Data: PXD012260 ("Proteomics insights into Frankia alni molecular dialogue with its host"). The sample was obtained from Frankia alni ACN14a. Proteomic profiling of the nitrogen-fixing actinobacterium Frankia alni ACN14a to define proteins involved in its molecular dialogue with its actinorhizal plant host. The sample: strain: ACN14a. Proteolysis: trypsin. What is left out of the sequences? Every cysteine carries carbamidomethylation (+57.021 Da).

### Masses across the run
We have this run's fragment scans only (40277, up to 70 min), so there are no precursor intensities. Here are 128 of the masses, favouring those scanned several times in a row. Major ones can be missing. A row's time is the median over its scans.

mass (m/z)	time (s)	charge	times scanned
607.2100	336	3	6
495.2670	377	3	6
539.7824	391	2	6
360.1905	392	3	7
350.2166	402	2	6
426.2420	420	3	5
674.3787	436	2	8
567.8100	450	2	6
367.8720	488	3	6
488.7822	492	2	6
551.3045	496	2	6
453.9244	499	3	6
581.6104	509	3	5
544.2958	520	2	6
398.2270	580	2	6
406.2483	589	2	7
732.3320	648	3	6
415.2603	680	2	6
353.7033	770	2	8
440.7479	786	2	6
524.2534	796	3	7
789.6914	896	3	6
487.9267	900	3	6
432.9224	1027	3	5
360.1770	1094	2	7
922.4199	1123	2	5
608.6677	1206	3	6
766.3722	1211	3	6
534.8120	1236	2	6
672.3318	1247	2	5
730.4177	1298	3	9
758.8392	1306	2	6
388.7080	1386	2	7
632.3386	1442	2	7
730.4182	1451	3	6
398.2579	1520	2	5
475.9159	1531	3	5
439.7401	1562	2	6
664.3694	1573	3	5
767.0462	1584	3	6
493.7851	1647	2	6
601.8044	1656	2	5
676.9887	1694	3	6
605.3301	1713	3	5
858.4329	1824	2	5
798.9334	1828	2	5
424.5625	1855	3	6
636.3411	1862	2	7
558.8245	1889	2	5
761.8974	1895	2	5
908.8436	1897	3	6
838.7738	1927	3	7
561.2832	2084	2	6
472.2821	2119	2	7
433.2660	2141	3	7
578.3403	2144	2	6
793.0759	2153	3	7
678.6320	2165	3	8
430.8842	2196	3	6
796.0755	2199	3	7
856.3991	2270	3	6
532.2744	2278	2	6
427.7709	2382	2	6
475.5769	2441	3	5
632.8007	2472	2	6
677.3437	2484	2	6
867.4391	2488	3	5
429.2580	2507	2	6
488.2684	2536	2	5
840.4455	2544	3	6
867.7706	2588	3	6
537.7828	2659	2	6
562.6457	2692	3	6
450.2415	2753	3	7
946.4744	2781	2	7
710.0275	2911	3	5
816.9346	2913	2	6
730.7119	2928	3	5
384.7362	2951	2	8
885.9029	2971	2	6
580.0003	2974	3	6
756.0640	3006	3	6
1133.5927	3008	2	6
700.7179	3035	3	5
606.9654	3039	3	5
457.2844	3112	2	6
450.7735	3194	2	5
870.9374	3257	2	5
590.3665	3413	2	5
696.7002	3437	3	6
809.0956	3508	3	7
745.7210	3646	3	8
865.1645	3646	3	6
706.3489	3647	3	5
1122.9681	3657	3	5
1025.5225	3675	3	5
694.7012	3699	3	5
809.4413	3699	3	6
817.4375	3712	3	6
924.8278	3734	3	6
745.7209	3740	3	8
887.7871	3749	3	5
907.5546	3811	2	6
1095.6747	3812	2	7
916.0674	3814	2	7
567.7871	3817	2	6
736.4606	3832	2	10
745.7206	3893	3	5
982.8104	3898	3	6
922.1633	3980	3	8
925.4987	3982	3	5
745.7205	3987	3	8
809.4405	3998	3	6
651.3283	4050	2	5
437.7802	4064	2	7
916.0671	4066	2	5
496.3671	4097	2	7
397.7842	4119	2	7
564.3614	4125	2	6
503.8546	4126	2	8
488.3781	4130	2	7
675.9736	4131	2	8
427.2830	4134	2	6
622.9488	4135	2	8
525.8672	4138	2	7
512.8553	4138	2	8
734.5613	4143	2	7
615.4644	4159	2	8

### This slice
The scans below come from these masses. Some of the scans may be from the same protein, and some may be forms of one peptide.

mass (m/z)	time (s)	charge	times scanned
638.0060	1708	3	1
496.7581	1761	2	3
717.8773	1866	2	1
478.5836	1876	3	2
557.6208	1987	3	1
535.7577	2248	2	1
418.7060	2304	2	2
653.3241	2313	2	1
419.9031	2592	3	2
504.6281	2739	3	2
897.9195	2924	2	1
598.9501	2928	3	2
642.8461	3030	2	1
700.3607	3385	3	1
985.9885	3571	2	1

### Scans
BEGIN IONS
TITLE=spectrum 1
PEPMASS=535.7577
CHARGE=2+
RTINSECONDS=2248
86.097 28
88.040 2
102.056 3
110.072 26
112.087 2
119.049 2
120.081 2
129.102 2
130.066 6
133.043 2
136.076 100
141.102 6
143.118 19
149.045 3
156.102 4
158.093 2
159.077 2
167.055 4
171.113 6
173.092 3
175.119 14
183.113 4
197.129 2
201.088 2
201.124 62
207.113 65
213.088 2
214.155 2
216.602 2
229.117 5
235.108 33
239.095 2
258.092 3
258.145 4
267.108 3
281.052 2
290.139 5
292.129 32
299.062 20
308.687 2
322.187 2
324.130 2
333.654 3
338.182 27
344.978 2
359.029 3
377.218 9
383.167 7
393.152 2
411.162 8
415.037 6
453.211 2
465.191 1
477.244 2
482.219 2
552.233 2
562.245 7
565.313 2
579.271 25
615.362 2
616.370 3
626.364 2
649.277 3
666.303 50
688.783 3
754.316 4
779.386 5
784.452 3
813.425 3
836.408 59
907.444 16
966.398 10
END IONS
Ion assignments: 86.097 (immonium L/I) | 112.087 (immonium R-NH3) | 120.081 (immonium F) | 133.043 (immonium C(cam)) | 136.076 (immonium Y) | 143.118 (internal GI-CO) | 158.093 (y1-NH3+) | 171.113 (internal GI) | 175.119 (y1+) | 183.113 (internal IS-H2O) | 201.124 (internal IS) | 207.113 (a2+) | 235.108 (b2+) | 258.092 (internal PC) | 258.145 (internal GIS) | 290.139 (y4++) | 292.129 (b3+) | 322.187 (y2+) | 333.654 (y5++) | 465.191 (y3-NH3+) | 482.219 (y3+) | 562.245 (y4-NH3+) | 579.271 (y4+) | 649.277 (y5-NH3+) | 666.303 (y5+) | 779.386 (y6+) | 836.408 (y7+) | 907.444 (y8+)
Top candidate: YAGISPCFR (prob. 99%)
From: Serine--tRNA ligase (serS, Q0RNT4)

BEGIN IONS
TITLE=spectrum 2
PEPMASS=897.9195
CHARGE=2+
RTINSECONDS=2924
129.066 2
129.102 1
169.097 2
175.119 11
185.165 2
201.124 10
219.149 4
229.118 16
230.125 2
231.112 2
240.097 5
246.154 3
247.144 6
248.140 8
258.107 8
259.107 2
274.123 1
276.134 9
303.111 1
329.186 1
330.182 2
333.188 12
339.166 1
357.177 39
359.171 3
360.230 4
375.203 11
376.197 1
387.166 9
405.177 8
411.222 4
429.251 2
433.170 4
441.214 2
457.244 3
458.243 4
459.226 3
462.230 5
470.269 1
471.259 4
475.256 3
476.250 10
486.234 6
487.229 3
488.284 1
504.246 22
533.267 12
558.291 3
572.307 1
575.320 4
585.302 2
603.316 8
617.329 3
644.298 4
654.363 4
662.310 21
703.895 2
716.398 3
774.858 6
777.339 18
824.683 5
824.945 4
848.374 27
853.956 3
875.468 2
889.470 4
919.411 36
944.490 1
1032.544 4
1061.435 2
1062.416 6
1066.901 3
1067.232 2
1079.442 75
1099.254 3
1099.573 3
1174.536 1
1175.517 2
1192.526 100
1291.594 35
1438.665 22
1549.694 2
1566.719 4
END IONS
Ion assignments: 175.119 (y1+) | 201.124 (a2+) | 219.149 (internal FV-CO) | 229.118 (b2+) | 240.097 (internal EQ-H2O) | 246.154 (y2+) | 247.144 (internal FV) | 248.140 (internal QF-CO) | 258.107 (internal EQ) | 274.123 (internal LC) | 276.134 (internal QF) | 303.111 (internal CAA) | 333.188 (y3+) | 339.166 (b3-H2O+) | 357.177 (b3+) | 360.230 (internal FVL) | 375.203 (internal QFV) | 387.166 (internal EQF-H2O) | 405.177 (internal EQF) | 462.230 (y4+) | 476.250 (a4+) | 486.234 (b4-H2O+) | 488.284 (internal QFVL) | 504.246 (b4+) | 533.267 (y5+) | 575.320 (a5+) | 585.302 (b5-H2O+) | 603.316 (b5+) | 644.298 (y6-H2O+) | 662.310 (y6+) | 716.398 (b6+) | 774.858 (y14-H2O++) | 777.339 (y7+) | 848.374 (y8+) | 919.411 (y9+) | 1061.435 (y10-H2O+) | 1062.416 (y10-NH3+) | 1079.442 (y10+) | 1192.526 (y11+) | 1291.594 (y12+) | 1438.665 (y13+) | 1549.694 (b14+) | 1566.719 (y14+)
Top candidate: VEQFVLCAADEAESAR (prob. 99%)
From: Serine--tRNA ligase (serS, Q0RNT4)

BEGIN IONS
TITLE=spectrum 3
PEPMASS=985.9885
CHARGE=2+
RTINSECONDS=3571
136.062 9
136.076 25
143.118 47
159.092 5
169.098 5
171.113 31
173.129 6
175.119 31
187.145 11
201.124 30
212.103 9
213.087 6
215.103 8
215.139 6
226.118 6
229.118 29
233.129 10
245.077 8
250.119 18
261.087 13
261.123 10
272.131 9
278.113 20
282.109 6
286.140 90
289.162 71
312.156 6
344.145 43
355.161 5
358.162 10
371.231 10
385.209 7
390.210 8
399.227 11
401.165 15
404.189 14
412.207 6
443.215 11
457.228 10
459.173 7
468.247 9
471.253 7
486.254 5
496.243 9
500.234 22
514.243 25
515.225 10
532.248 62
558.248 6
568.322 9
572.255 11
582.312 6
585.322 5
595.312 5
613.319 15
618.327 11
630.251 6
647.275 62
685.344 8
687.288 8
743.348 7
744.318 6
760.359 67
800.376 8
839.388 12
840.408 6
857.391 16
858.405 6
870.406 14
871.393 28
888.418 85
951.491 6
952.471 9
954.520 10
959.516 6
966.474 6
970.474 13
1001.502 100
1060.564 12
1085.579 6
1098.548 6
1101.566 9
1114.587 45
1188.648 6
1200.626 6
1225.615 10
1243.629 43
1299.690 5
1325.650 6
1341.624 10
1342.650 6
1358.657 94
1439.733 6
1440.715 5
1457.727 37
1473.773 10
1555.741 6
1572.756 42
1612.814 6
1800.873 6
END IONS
Ion assignments: 143.118 (a2+) | 171.113 (b2+) | 175.119 (y1+) | 201.124 (internal ID-CO) | 215.103 (internal DV) | 229.118 (internal ID) | 245.077 (internal DE) | 286.140 (b3+) | 289.162 (y2+) | 344.145 (internal DLD) | 358.162 (internal DEL) | 371.231 (a4+) | 399.227 (b4+) | 404.189 (y3+) | 443.215 (internal DLDV) | 457.228 (internal IDLD) | 459.173 (internal DVDE) | 496.243 (b5-H2O+) | 515.225 (y4-NH3+) | 532.248 (y4+) | 585.322 (a6+) | 595.312 (b6-H2O+) | 613.319 (b6+) | 630.251 (y5-NH3+) | 647.275 (y5+) | 760.359 (y6+) | 857.391 (b8+) | 870.406 (y7-H2O+) | 871.393 (y7-NH3+) | 888.418 (y7+) | 952.471 (b9-H2O+) | 970.474 (b9+) | 1001.502 (y8+) | 1114.587 (y9+) | 1225.615 (y10-H2O+) | 1243.629 (y10+) | 1341.624 (y11-NH3+) | 1358.657 (y11+) | 1439.733 (b13+) | 1457.727 (y12+) | 1572.756 (y13+) | 1800.873 (y15+)
Top candidate: GIDLDVDELLQLDQDNR (prob. 99%)
From: Serine--tRNA ligase (serS, Q0RNT4)

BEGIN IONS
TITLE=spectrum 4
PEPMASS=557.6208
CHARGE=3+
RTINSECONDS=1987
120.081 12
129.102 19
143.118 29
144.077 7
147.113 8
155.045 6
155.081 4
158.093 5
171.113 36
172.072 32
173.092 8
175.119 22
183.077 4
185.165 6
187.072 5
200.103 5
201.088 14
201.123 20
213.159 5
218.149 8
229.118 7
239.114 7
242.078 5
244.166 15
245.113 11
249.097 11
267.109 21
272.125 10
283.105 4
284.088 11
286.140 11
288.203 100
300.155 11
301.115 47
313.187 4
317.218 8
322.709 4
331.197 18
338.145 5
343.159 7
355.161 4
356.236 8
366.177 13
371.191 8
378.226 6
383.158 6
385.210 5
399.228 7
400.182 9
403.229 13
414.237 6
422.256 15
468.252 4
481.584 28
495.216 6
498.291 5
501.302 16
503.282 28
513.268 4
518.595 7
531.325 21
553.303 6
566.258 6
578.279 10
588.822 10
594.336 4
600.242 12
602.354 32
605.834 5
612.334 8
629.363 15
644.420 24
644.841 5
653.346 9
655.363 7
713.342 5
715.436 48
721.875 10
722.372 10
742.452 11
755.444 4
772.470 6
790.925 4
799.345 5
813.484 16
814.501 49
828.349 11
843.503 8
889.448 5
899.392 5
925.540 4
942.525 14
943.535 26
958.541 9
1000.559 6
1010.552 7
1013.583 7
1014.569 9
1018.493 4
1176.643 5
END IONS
Ion assignments: 120.081 (immonium F) | 158.093 (y1-NH3+) | 175.119 (y1+) | 201.123 (a2+) | 229.118 (b2+) | 288.203 (y2+) | 313.187 (internal AQL) | 322.709 (y5++) | 338.145 (internal HEA) | 366.177 (b3+) | 378.226 (y6-NH3++) | 403.229 (y3+) | 422.256 (y7++) | 481.584 (y12+++) | 495.216 (b4+) | 531.325 (y4+) | 553.303 (y9++) | 566.258 (b5+) | 588.822 (y10++) | 653.346 (y11++) | 721.875 (y12++) | 722.372 (y12++ M+1) | 755.444 (y6-NH3+) | 772.470 (y6+) | 828.349 (b7+) | 843.503 (y7+) | 899.392 (b8+) | 958.541 (y8+) | 1176.643 (y10+)
Top candidate: VEHEAFDAQLKDLR (prob. 99%)
From: Serine--tRNA ligase (serS, Q0RNT4)
Probable second peptide in the scan: NGEVLVGEVAK [z=2] - 147.113 (y1+) | 172.072 (b2+) | 218.149 (y2+) | 301.115 (b3+) | 317.218 (y3+) | 400.182 (b4+) | 503.282 (y5+) | 513.268 (b5+) | 602.354 (y6+) | 612.334 (b6+) | 715.436 (y7+) | 814.501 (y8+)

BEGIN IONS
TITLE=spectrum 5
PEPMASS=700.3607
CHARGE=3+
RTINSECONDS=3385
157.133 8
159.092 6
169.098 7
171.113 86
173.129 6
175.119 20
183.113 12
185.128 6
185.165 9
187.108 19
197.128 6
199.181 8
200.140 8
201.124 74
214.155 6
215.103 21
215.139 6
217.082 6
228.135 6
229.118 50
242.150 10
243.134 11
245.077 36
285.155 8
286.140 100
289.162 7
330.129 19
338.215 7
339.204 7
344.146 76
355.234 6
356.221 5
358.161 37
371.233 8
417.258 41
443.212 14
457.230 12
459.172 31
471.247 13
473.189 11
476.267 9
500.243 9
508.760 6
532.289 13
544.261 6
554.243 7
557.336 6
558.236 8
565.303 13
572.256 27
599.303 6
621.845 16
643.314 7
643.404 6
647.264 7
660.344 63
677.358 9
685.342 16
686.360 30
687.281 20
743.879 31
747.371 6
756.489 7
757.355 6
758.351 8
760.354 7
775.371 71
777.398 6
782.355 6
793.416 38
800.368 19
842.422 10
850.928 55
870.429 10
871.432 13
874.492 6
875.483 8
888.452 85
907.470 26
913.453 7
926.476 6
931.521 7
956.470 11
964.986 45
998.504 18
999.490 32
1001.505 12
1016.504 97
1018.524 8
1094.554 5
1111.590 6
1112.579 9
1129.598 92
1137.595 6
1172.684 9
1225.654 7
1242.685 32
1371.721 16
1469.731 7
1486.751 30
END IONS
Against scan 3, this peptide measures about 128.10 Da heavier. The peaks in common include scan 3's b2+ and b3+. Shifted by that mass: scan 3's y2+ to 417.258 (y3+ here), y3+ to 532.289 (y4+ here), y4+ to 660.344 (y5+ here), y5+ to 775.371 (y6+ here), y6+ to 888.452 (y7+ here).
Ion assignments: 171.113 (b2+) | 187.108 (internal DV-CO) | 201.124 (internal ID-CO) | 214.155 (internal LQ-CO) | 215.103 (internal DV) | 215.139 (internal EL-CO) | 217.082 (internal DE-CO) | 229.118 (internal ID) | 242.150 (internal LQ) | 243.134 (internal EL) | 245.077 (internal DE) | 286.140 (b3+) | 330.129 (internal DVD) | 344.146 (internal DLD) | 355.234 (internal LLQ) | 356.221 (internal ELL) | 358.161 (internal DEL) | 417.258 (y3+) | 443.212 (internal DLDV) | 457.230 (internal IDLD) | 459.172 (internal DVDE) | 471.247 (internal DELL) | 500.243 (y8-NH3++) | 508.760 (y8++) | 532.289 (y4+) | 565.303 (y9++) | 621.845 (y10++) | 643.314 (y5-NH3+) | 660.344 (y5+) | 677.358 (y11-H2O++) | 686.360 (y11++) | 743.879 (y12++) | 757.355 (y6-H2O+) | 758.351 (y6-NH3+) | 775.371 (y6+) | 793.416 (y13++) | 842.422 (y14-NH3++) | 850.928 (y14++) | 871.432 (y7-NH3+) | 888.452 (y7+) | 907.470 (y15++) | 956.470 (y16-NH3++) | 964.986 (y16++) | 998.504 (y8-H2O+) | 999.490 (y8-NH3+) | 1016.504 (y8+) | 1111.590 (y9-H2O+) | 1112.579 (y9-NH3+) | 1129.598 (y9+) | 1225.654 (y10-NH3+) | 1242.685 (y10+) | 1371.721 (y11+) | 1469.731 (y12-NH3+) | 1486.751 (y12+)
Top candidate: GIDLDVDELLQLDQDNRK (prob. 99%)
From: Serine--tRNA ligase (serS, Q0RNT4)

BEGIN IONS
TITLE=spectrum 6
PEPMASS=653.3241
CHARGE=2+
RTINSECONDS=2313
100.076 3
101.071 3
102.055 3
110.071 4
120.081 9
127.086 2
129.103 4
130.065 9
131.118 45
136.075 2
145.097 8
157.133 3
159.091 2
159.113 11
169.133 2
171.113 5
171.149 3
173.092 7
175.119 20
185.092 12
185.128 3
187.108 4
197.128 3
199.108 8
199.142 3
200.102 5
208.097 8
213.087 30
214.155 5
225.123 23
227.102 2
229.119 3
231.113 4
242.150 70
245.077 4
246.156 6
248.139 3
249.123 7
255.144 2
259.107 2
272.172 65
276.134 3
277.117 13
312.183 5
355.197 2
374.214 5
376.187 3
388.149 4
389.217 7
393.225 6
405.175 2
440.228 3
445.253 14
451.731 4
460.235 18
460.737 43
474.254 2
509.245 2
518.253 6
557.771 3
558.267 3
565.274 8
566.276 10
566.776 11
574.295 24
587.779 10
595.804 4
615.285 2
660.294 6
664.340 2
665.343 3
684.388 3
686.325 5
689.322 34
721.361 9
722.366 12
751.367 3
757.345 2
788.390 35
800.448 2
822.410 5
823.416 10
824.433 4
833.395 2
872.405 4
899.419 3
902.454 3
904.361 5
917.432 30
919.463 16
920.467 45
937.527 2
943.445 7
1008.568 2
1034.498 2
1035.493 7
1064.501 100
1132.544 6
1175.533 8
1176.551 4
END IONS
Ion assignments: 101.071 (immonium Q) | 102.055 (immonium E) | 120.081 (immonium F) | 175.119 (y1+) | 200.102 (internal AQ) | 214.155 (a2+) | 225.123 (b2-NH3+) | 229.119 (internal EV) | 242.150 (b2+) | 245.077 (internal DE) | 246.156 (y2+) | 248.139 (internal QF-CO) | 249.123 (internal FE-CO) | 259.107 (internal FE-H2O) | 276.134 (internal QF) | 277.117 (internal FE) | 374.214 (y3+) | 376.187 (internal FEV) | 389.217 (b3+) | 405.175 (internal QFE) | 445.253 (y4+) | 574.295 (y5+) | 587.779 (y10-H2O++) | 689.322 (y6+) | 788.390 (y7+) | 899.419 (y8-H2O+) | 917.432 (y8+) | 1064.501 (y9+) | 1175.533 (y10-NH3+)
Top candidate: LQFEVDEAQAR (prob. 99%)
From: Serine--tRNA ligase (serS, Q0RNT4)
Probable second peptide in the scan: SVAYHGAWALDEGTDDPR [z=3] - 187.108 (b2+) | 272.172 (y2+) | 558.267 (b5+) | 615.285 (b6+) | 660.294 (y6+) | 686.325 (b7+) | 872.405 (b8+) | 904.361 (y8+) | 943.445 (b9+)

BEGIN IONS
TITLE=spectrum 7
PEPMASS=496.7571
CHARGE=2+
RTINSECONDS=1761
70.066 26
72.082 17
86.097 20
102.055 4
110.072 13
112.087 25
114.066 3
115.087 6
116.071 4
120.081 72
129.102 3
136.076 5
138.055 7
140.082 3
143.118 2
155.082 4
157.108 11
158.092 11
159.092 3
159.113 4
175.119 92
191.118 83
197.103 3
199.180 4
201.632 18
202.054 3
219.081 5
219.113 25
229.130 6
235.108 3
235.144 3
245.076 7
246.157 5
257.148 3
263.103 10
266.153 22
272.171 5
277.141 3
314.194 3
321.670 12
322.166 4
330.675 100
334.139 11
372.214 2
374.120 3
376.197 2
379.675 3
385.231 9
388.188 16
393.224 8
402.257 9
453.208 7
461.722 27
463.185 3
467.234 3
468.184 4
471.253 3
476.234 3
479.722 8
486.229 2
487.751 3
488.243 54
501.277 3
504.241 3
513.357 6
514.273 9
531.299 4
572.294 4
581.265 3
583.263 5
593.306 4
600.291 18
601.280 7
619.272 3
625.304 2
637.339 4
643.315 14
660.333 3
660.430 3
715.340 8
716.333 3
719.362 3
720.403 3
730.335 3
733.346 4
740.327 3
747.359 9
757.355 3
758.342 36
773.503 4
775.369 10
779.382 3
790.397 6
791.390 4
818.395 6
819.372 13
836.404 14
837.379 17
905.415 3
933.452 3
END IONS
Ion assignments: 102.055 (immonium E) | 112.087 (immonium R-NH3) | 120.081 (immonium F) | 157.108 (y1-H2O+) | 158.092 (y1-NH3+) | 159.092 (immonium W) | 175.119 (y1+) | 197.103 (b2-NH3+) | 229.130 (y2-NH3+) | 246.157 (y2+) | 372.214 (a3+) | 376.197 (y3-NH3+) | 393.224 (y3+) | 487.751 (precursor-H2O++) | 488.243 (precursor-NH3++) | 572.294 (a5+) | 583.263 (b5-NH3+) | 593.306 (y5+) | 600.291 (b5+) | 719.362 (a6+) | 730.335 (b6-NH3+) | 747.359 (b6+) | 779.382 (y6+) | 790.397 (a7+) | 818.395 (b7+) | 819.372 (y7-NH3+) | 836.404 (y7+)
Top candidate: RGWAEFAR (prob. 99%)
From: Serine--tRNA ligase (serS, Q0RNT4)

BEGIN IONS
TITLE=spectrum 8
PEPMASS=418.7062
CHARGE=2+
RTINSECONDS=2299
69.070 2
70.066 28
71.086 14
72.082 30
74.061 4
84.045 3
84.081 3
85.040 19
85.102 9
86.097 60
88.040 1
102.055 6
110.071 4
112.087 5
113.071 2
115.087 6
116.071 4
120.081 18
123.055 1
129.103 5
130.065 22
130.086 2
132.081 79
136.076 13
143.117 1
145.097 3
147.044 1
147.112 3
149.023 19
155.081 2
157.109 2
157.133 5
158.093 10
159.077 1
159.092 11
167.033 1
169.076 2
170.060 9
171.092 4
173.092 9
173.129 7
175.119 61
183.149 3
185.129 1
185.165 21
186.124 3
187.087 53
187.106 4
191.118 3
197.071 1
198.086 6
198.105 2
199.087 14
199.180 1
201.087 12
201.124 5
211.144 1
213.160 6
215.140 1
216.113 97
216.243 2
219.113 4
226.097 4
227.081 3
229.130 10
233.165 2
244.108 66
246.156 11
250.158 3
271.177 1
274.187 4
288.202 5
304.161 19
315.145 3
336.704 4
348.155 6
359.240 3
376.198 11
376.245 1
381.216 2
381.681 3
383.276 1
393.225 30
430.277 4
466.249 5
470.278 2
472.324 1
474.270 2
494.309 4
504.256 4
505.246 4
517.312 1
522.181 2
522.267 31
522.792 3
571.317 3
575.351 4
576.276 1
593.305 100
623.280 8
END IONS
Relative to scan 7, the neutral mass is about 156.10 Da lighter. Shared peaks include that scan's y1+, y2+, y3+ and y5+.
Ion assignments: 84.045 (immonium E-H2O) | 102.055 (immonium E) | 112.087 (immonium R-NH3) | 120.081 (immonium F) | 157.109 (y1-H2O+) | 158.093 (y1-NH3+) | 159.092 (immonium W) | 173.092 (internal AE-CO) | 175.119 (y1+) | 191.118 (internal FA-CO) | 201.087 (internal AE) | 216.113 (a2+) | 219.113 (internal FA) | 226.097 (b2-H2O+) | 229.130 (y2-NH3+) | 244.108 (b2+) | 246.156 (y2+) | 315.145 (b3+) | 348.155 (internal AEF) | 376.198 (y3-NH3+) | 381.681 (y6-NH3++) | 393.225 (y3+) | 504.256 (y4-H2O+) | 505.246 (y4-NH3+) | 522.267 (y4+) | 576.276 (y5-NH3+) | 593.305 (y5+)
Top candidate: GWAEFAR (prob. 99%)
From: Serine--tRNA ligase (serS, Q0RNT4)

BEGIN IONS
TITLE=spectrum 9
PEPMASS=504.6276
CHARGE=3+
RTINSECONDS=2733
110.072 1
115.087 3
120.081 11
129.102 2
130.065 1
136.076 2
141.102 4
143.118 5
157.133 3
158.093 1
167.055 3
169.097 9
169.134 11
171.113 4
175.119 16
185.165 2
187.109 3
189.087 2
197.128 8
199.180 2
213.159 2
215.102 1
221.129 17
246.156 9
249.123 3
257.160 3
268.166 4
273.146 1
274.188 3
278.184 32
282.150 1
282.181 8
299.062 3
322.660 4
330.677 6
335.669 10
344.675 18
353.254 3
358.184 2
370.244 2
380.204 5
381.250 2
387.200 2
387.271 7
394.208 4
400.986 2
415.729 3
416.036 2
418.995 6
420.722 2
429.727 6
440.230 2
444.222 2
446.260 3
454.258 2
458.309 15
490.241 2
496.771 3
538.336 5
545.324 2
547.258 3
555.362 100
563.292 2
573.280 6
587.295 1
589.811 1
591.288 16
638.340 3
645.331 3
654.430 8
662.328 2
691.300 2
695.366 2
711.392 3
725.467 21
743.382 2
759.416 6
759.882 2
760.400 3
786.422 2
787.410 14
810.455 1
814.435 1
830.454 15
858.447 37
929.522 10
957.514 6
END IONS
Ion assignments: 120.081 (immonium F) | 141.102 (internal PA-CO) | 143.118 (internal VA-CO) | 158.093 (y1-NH3+) | 169.097 (internal PA) | 169.134 (internal PV-CO) | 171.113 (internal VA) | 175.119 (y1+) | 185.165 (internal LV-CO) | 197.128 (internal PV) | 213.159 (internal LV) | 221.129 (internal FT-CO) | 249.123 (internal FT) | 257.160 (y2-NH3+) | 268.166 (internal PVA) | 274.188 (y2+) | 278.184 (y5++) | 282.181 (internal PAL) | 335.669 (b6-H2O++) | 344.675 (b6++) | 370.244 (y3-NH3+) | 381.250 (internal VPAL) | 387.271 (y3+) | 394.208 (b7++) | 420.722 (b8-H2O++) | 429.727 (b8++) | 458.309 (y4+) | 490.241 (b4+) | 538.336 (y5-NH3+) | 555.362 (y5+) | 563.292 (a5+) | 573.280 (b5-H2O+) | 591.288 (b5+) | 654.430 (y6+) | 725.467 (y7+) | 759.416 (a7+) | 787.410 (b7+) | 830.454 (a8+) | 858.447 (b8+) | 929.522 (a9+) | 957.514 (b9+)
Top candidate: GREFTPVAVPALVR (prob. 99%)
From: Serine--tRNA ligase (serS, Q0RNT4)

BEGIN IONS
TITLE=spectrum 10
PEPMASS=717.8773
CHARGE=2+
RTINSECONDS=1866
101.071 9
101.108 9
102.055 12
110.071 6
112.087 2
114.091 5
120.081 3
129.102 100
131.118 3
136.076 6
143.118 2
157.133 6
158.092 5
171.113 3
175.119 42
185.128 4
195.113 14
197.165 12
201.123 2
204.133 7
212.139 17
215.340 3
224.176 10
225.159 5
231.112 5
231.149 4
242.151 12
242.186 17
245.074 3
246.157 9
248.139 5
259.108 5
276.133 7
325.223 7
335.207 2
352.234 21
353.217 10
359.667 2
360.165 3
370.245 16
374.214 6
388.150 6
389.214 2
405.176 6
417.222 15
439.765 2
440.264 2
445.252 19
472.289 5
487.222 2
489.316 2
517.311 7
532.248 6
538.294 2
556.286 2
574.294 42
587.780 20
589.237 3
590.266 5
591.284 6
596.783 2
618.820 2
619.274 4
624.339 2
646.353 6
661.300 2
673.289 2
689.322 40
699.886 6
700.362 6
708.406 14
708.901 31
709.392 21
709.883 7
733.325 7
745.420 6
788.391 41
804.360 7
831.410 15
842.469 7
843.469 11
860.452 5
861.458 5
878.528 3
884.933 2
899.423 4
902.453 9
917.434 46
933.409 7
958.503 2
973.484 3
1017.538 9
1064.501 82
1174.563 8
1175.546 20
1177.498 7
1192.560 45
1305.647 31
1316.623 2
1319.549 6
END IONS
Ion assignments: 101.071 (immonium Q) | 101.108 (a1+) | 102.055 (immonium E) | 112.087 (immonium R-NH3) | 120.081 (immonium F) | 158.092 (y1-NH3+) | 175.119 (y1+) | 224.176 (b2-H2O+) | 225.159 (b2-NH3+) | 242.151 (internal LQ) | 242.186 (b2+) | 246.157 (y2+) | 248.139 (internal QF-CO) | 276.133 (internal QF) | 352.234 (b3-H2O+) | 353.217 (b3-NH3+) | 370.245 (b3+) | 374.214 (y3+) | 405.176 (internal QFE) | 445.252 (y4+) | 489.316 (a4+) | 517.311 (b4+) | 556.286 (y5-H2O+) | 574.294 (y5+) | 587.780 (y10-H2O++) | 596.783 (y10++) | 646.353 (b5+) | 689.322 (y6+) | 745.420 (b6+) | 788.391 (y7+) | 860.452 (b7+) | 861.458 (b7+ M+1) | 899.423 (y8-H2O+) | 917.434 (y8+) | 1064.501 (y9+) | 1192.560 (y10+) | 1305.647 (y11+)
Top candidate: KLQFEVDEAQAR at M+1 (prob. 99%)
From: Serine--tRNA ligase (serS, Q0RNT4)

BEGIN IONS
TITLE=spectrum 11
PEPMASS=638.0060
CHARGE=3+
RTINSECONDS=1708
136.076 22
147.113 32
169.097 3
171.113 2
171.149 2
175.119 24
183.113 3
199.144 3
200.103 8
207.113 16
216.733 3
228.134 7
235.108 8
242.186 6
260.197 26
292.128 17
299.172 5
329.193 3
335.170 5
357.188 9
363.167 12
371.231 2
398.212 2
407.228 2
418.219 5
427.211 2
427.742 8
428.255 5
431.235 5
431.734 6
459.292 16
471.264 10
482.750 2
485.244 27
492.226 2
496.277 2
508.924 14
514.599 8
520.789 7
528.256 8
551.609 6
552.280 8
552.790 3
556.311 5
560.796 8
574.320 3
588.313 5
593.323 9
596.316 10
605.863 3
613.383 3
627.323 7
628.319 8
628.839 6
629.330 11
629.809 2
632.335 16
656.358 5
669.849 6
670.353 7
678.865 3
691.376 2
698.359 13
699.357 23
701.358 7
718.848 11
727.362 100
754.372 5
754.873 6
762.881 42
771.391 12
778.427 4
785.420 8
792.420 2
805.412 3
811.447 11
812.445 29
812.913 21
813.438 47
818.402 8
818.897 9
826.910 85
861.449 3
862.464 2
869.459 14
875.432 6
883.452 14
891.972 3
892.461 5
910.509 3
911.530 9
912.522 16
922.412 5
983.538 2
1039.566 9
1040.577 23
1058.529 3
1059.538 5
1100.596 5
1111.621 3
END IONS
Ion assignments: 147.113 (y1+) | 200.103 (internal AQ) | 242.186 (y2-H2O+) | 260.197 (y2+) | 329.193 (a3+) | 357.188 (b3+) | 371.231 (y3-NH3+) | 427.742 (b7++) | 459.292 (y4+) | 496.277 (b8++) | 552.280 (b9-NH3++) | 556.311 (y5-H2O+) | 560.796 (b9++) | 574.320 (y5+) | 596.316 (b10++) | 632.335 (precursor-NH3+++) | 669.849 (b11++) | 670.353 (b11++ M+1) | 718.848 (b12-NH3++) | 727.362 (b12++) | 754.372 (b13-NH3++) | 754.873 (b13-NH3++ M+1) | 762.881 (b13++) | 792.420 (y7+) | 818.402 (b14-NH3++) | 818.897 (b14-NH3++ M+1) | 826.910 (b14++) | 883.452 (b15++) | 1058.529 (y9+)
Top candidate: RAELRVEHEAFDAQLK (prob. 99%)
From: Serine--tRNA ligase (serS, Q0RNT4)
Probable second peptide in the scan: YAGAVLAVTHDR [z=2] - 175.119 (y1+) | 235.108 (b2+) | 292.128 (b3+) | 363.167 (b4+) | 528.256 (y4+) | 627.323 (y5+) | 698.359 (y6+) | 811.447 (y7+) | 910.509 (y8+)

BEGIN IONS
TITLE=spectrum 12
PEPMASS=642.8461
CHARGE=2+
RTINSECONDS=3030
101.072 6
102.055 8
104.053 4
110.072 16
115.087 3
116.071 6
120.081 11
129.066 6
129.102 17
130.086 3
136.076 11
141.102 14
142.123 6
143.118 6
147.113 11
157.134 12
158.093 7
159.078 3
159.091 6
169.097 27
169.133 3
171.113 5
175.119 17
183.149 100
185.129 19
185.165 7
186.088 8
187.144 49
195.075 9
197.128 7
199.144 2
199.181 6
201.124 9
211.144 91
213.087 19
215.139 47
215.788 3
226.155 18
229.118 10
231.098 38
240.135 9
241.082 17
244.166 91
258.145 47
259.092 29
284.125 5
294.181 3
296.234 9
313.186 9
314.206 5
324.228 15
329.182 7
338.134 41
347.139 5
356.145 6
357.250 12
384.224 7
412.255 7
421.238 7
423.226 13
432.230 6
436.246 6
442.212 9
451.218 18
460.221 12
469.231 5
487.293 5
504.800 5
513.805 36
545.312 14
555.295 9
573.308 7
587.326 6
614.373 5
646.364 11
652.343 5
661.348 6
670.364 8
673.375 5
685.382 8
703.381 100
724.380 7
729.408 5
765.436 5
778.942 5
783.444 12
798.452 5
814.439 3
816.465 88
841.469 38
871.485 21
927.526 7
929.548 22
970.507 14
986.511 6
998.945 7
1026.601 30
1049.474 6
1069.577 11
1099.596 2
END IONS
Ion assignments: 102.055 (a1+) | 104.053 (immonium M) | 129.102 (y1-H2O+) | 130.086 (y1-NH3+) | 147.113 (y1+) | 226.155 (y2-H2O+) | 231.098 (a2+) | 241.082 (b2-H2O+) | 244.166 (y2+) | 259.092 (b2+) | 324.228 (internal PLI) | 329.182 (internal IGTG) | 338.134 (b3-H2O+) | 347.139 (internal GTGM) | 356.145 (b3+) | 357.250 (y3+) | 451.218 (b4-H2O+) | 469.231 (b4+) | 504.800 (y10-H2O++) | 513.805 (y10++) | 545.312 (y5+) | 646.364 (y6+) | 703.381 (y7+) | 798.452 (y8-H2O+) | 816.465 (y8+) | 929.548 (y9+) | 1026.601 (y10+)
Top candidate: EEPLIGTGMLPK (prob. 99%)
From: Serine--tRNA ligase (serS, Q0RNT4)

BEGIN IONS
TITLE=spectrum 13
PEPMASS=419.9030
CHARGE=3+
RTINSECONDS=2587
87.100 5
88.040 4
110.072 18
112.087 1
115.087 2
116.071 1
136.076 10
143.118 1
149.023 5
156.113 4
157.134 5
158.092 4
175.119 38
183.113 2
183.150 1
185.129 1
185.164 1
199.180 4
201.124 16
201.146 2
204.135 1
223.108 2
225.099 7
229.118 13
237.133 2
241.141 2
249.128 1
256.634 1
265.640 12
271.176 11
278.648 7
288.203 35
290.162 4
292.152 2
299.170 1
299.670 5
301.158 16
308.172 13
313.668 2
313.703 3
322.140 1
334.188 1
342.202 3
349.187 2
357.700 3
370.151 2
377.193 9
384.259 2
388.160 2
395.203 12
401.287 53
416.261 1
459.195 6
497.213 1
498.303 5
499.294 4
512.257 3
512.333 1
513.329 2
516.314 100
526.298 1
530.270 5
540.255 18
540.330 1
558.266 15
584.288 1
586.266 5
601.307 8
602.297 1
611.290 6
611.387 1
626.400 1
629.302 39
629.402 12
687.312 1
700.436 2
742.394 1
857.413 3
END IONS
Ion assignments: 88.040 (immonium D) | 110.072 (immonium H) | 112.087 (immonium R-NH3) | 136.076 (immonium Y) | 143.118 (a2+) | 157.134 (internal AL-CO) | 158.092 (y1-NH3+) | 175.119 (y1+) | 185.129 (internal AL) | 201.124 (internal LD-CO) | 201.146 (y3++) | 225.099 (internal HS) | 229.118 (internal LD) | 237.133 (internal VH) | 271.176 (y2-NH3+) | 288.203 (y2+) | 290.162 (b3-H2O+) | 308.172 (b3+) | 322.140 (internal SYA) | 342.202 (internal LDL) | 370.151 (internal HSY-H2O) | 377.193 (b4-H2O+) | 384.259 (y3-NH3+) | 388.160 (internal HSY) | 395.203 (b4+) | 401.287 (y3+) | 459.195 (internal HSYA) | 498.303 (y4-H2O+) | 516.314 (y4+) | 530.270 (a5+) | 540.255 (b5-H2O+) | 558.266 (b5+) | 601.307 (a6+) | 611.290 (b6-H2O+) | 611.387 (y5-H2O+) | 629.302 (b6+) | 629.402 (y5+) | 700.436 (y6+) | 742.394 (b7+) | 857.413 (b8+)
Top candidate: AVHSYALDLLR (prob. 99%)
From: Serine--tRNA ligase (serS, Q0RNT4)

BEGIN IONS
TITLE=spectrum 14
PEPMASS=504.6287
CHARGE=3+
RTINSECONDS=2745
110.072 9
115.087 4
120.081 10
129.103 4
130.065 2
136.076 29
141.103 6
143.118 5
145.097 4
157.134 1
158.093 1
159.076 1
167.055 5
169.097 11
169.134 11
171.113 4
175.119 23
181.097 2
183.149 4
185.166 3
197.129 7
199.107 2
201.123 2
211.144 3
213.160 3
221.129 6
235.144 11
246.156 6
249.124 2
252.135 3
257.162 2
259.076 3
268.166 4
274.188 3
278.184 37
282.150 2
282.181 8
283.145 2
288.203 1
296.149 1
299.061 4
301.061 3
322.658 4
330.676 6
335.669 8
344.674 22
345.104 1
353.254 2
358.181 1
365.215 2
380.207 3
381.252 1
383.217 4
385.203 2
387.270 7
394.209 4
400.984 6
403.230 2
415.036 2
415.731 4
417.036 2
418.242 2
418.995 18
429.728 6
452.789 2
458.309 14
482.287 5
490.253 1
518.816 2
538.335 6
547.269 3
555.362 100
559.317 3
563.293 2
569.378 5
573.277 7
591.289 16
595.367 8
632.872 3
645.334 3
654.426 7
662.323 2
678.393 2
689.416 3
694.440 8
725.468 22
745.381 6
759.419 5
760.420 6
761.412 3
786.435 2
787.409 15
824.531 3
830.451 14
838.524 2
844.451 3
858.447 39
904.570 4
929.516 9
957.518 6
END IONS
Same precursor as scan 9 and at about the same time. Shared peaks include scan 9's y1+, y2+, y3+, y4+, y5+, y5++, y6+ and y7+.
Ion assignments: 120.081 (immonium F) | 141.103 (internal PA-CO) | 143.118 (internal VA-CO) | 158.093 (y1-NH3+) | 169.097 (internal PA) | 169.134 (internal PV-CO) | 171.113 (internal VA) | 175.119 (y1+) | 181.097 (internal TP-H2O) | 185.166 (internal LV-CO) | 197.129 (internal PV) | 199.107 (internal TP) | 213.160 (internal LV) | 221.129 (internal FT-CO) | 249.124 (internal FT) | 257.162 (y2-NH3+) | 268.166 (internal PVA) | 274.188 (y2+) | 278.184 (y5++) | 282.181 (internal PAL) | 296.149 (b5++) | 335.669 (b6-H2O++) | 344.674 (b6++) | 381.252 (internal VPAL) | 385.203 (b7-H2O++) | 387.270 (y3+) | 394.209 (b7++) | 429.728 (b8++) | 452.789 (y9-NH3++) | 458.309 (y4+) | 538.335 (y5-NH3+) | 555.362 (y5+) | 563.293 (a5+) | 573.277 (b5-H2O+) | 591.289 (b5+) | 654.426 (y6+) | 725.468 (y7+) | 759.419 (a7+) | 787.409 (b7+) | 824.531 (y8+) | 830.451 (a8+) | 858.447 (b8+) | 904.570 (y9-NH3+) | 929.516 (a9+) | 957.518 (b9+)
Top candidate: GREFTPVAVPALVR (prob. 99%)
From: Serine--tRNA ligase (serS, Q0RNT4)
Probable second peptide in the scan: TAPATIIVGEGVVER [z=3] - 403.230 (y3+) | 559.317 (y5+) | 745.381 (y7+) | 844.451 (y8+)

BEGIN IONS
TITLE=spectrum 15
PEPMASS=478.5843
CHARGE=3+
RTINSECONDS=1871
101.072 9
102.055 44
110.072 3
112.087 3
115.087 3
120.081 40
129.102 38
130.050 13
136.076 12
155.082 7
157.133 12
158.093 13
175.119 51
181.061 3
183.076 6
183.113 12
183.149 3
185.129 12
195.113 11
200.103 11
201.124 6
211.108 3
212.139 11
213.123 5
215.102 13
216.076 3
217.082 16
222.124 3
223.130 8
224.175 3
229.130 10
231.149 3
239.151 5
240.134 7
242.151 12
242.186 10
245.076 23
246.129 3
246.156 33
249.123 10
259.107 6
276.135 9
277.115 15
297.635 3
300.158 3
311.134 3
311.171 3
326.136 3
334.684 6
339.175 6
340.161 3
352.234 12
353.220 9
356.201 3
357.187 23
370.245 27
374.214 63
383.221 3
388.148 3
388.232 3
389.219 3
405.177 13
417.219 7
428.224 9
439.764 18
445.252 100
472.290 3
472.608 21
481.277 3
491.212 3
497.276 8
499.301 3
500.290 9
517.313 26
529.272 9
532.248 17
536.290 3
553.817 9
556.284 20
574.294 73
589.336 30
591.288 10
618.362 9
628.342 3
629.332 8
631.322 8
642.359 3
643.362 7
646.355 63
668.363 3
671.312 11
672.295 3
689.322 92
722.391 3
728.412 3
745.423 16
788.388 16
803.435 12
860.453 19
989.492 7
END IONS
Relative to scan 6, the neutral mass is about 128.10 Da heavier. The peaks in common include that scan's y1+, y2+, y3+, y4+, y5+, y6+ and y7+. Moved by the same mass: scan 6's b2+ to 370.245 (b3+ here), b3+ to 517.313 (b4+ here).
Ion assignments: 101.072 (immonium Q) | 102.055 (immonium E) | 112.087 (immonium R-NH3) | 120.081 (immonium F) | 158.093 (y1-NH3+) | 175.119 (y1+) | 200.103 (internal AQ) | 215.102 (internal VD) | 217.082 (internal DE-CO) | 223.130 (y4++) | 224.175 (b2-H2O+) | 229.130 (y2-NH3+) | 242.151 (internal LQ) | 242.186 (b2+) | 245.076 (internal DE) | 246.156 (y2+) | 276.135 (internal QF) | 352.234 (b3-H2O+) | 353.220 (b3-NH3+) | 356.201 (y3-H2O+) | 357.187 (y3-NH3+) | 370.245 (b3+) | 374.214 (y3+) | 389.219 (internal LQF) | 405.177 (internal QFE) | 428.224 (y4-NH3+) | 445.252 (y4+) | 491.212 (internal FEVD) | 499.301 (b4-H2O+) | 500.290 (b4-NH3+) | 517.313 (b4+) | 556.284 (y5-H2O+) | 574.294 (y5+) | 618.362 (a5+) | 628.342 (b5-H2O+) | 629.332 (b5-NH3+) | 646.355 (b5+) | 671.312 (y6-H2O+) | 672.295 (y6-NH3+) | 689.322 (y6+) | 745.423 (b6+) | 788.388 (y7+) | 860.453 (b7+) | 989.492 (b8+)
Top candidate: KLQFEVDEAQAR (prob. 99%)
From: Serine--tRNA ligase (serS, Q0RNT4)

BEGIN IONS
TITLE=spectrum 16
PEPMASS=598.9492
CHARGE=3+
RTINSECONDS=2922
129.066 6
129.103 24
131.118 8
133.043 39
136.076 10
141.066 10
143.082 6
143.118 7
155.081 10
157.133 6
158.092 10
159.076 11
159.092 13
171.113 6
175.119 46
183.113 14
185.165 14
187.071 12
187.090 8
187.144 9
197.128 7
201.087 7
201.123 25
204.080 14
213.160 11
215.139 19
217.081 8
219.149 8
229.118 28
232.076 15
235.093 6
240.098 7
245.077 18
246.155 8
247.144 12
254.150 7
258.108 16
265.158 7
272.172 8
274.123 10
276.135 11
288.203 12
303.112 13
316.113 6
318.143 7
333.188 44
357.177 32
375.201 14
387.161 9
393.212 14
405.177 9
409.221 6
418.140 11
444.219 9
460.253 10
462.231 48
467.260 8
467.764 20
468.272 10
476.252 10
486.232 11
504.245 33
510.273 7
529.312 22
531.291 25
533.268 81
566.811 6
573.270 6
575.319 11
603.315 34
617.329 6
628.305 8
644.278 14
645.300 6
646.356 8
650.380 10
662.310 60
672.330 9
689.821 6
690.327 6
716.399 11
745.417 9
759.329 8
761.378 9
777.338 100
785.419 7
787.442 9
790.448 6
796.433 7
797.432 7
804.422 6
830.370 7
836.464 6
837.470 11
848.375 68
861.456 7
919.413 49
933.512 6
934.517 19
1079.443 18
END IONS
The same neutral mass as scan 2, in a different charge state and at about the same time. Shared peaks include that scan's y3+, y4+, y5+, y6+, y7+, y8+, y9+ and y10+.
Ion assignments: 133.043 (immonium C(cam)) | 141.066 (internal SA-H2O) | 143.082 (internal AA) | 158.092 (y1-NH3+) | 159.076 (internal SA) | 175.119 (y1+) | 185.165 (internal VL-CO) | 187.071 (internal AD) | 201.087 (internal EA) | 201.123 (a2+) | 204.080 (internal CA-CO) | 213.160 (internal VL) | 217.081 (internal ES) | 219.149 (internal FV-CO) | 229.118 (b2+) | 232.076 (internal CA) | 240.098 (internal EQ-H2O) | 245.077 (internal DE) | 246.155 (y2+) | 247.144 (internal FV) | 258.108 (internal EQ) | 274.123 (internal LC) | 276.135 (internal QF) | 303.112 (internal CAA) | 316.113 (internal ADE) | 333.188 (y3+) | 357.177 (b3+) | 375.201 (internal QFV) | 405.177 (internal EQF) | 418.140 (internal CAAD) | 444.219 (y4-H2O+) | 462.231 (y4+) | 476.252 (a4+) | 486.232 (b4-H2O+) | 504.245 (b4+) | 533.268 (y5+) | 575.319 (a5+) | 603.315 (b5+) | 662.310 (y6+) | 716.399 (b6+) | 759.329 (y7-H2O+) | 777.338 (y7+) | 830.370 (y8-H2O+) | 848.375 (y8+) | 919.413 (y9+) | 1079.443 (y10+)
Top candidate: VEQFVLCAADEAESAR (prob. 99%)
From: Serine--tRNA ligase (serS, Q0RNT4)

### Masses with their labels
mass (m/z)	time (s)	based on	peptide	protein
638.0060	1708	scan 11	RAELRVEHEAFDAQLK	serS
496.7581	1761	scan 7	RGWAEFAR	serS
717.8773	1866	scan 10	KLQFEVDEAQAR at M+1	serS
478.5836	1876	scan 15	KLQFEVDEAQAR	serS
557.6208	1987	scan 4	VEHEAFDAQLKDLR	serS
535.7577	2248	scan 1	YAGISPCFR	serS
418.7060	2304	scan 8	GWAEFAR	serS
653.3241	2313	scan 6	LQFEVDEAQAR	serS
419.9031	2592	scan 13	AVHSYALDLLR	serS
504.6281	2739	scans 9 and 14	GREFTPVAVPALVR	serS
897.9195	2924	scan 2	VEQFVLCAADEAESAR	serS
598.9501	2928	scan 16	VEQFVLCAADEAESAR	serS
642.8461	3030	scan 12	EEPLIGTGMLPK	serS
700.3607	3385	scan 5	GIDLDVDELLQLDQDNRK	serS
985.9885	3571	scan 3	GIDLDVDELLQLDQDNR	serS

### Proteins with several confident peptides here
- Scans 1, 2, 3, 4, 5, 6, 7, 8, 9, 10, 11, 12, 13, 14, 15 and 16: 13 peptides of Serine--tRNA ligase (serS, Q0RNT4). These scans cover residues 34-62, 78-96, 156-163, 185-221, 262-270 and 292-307 of its 432 residues.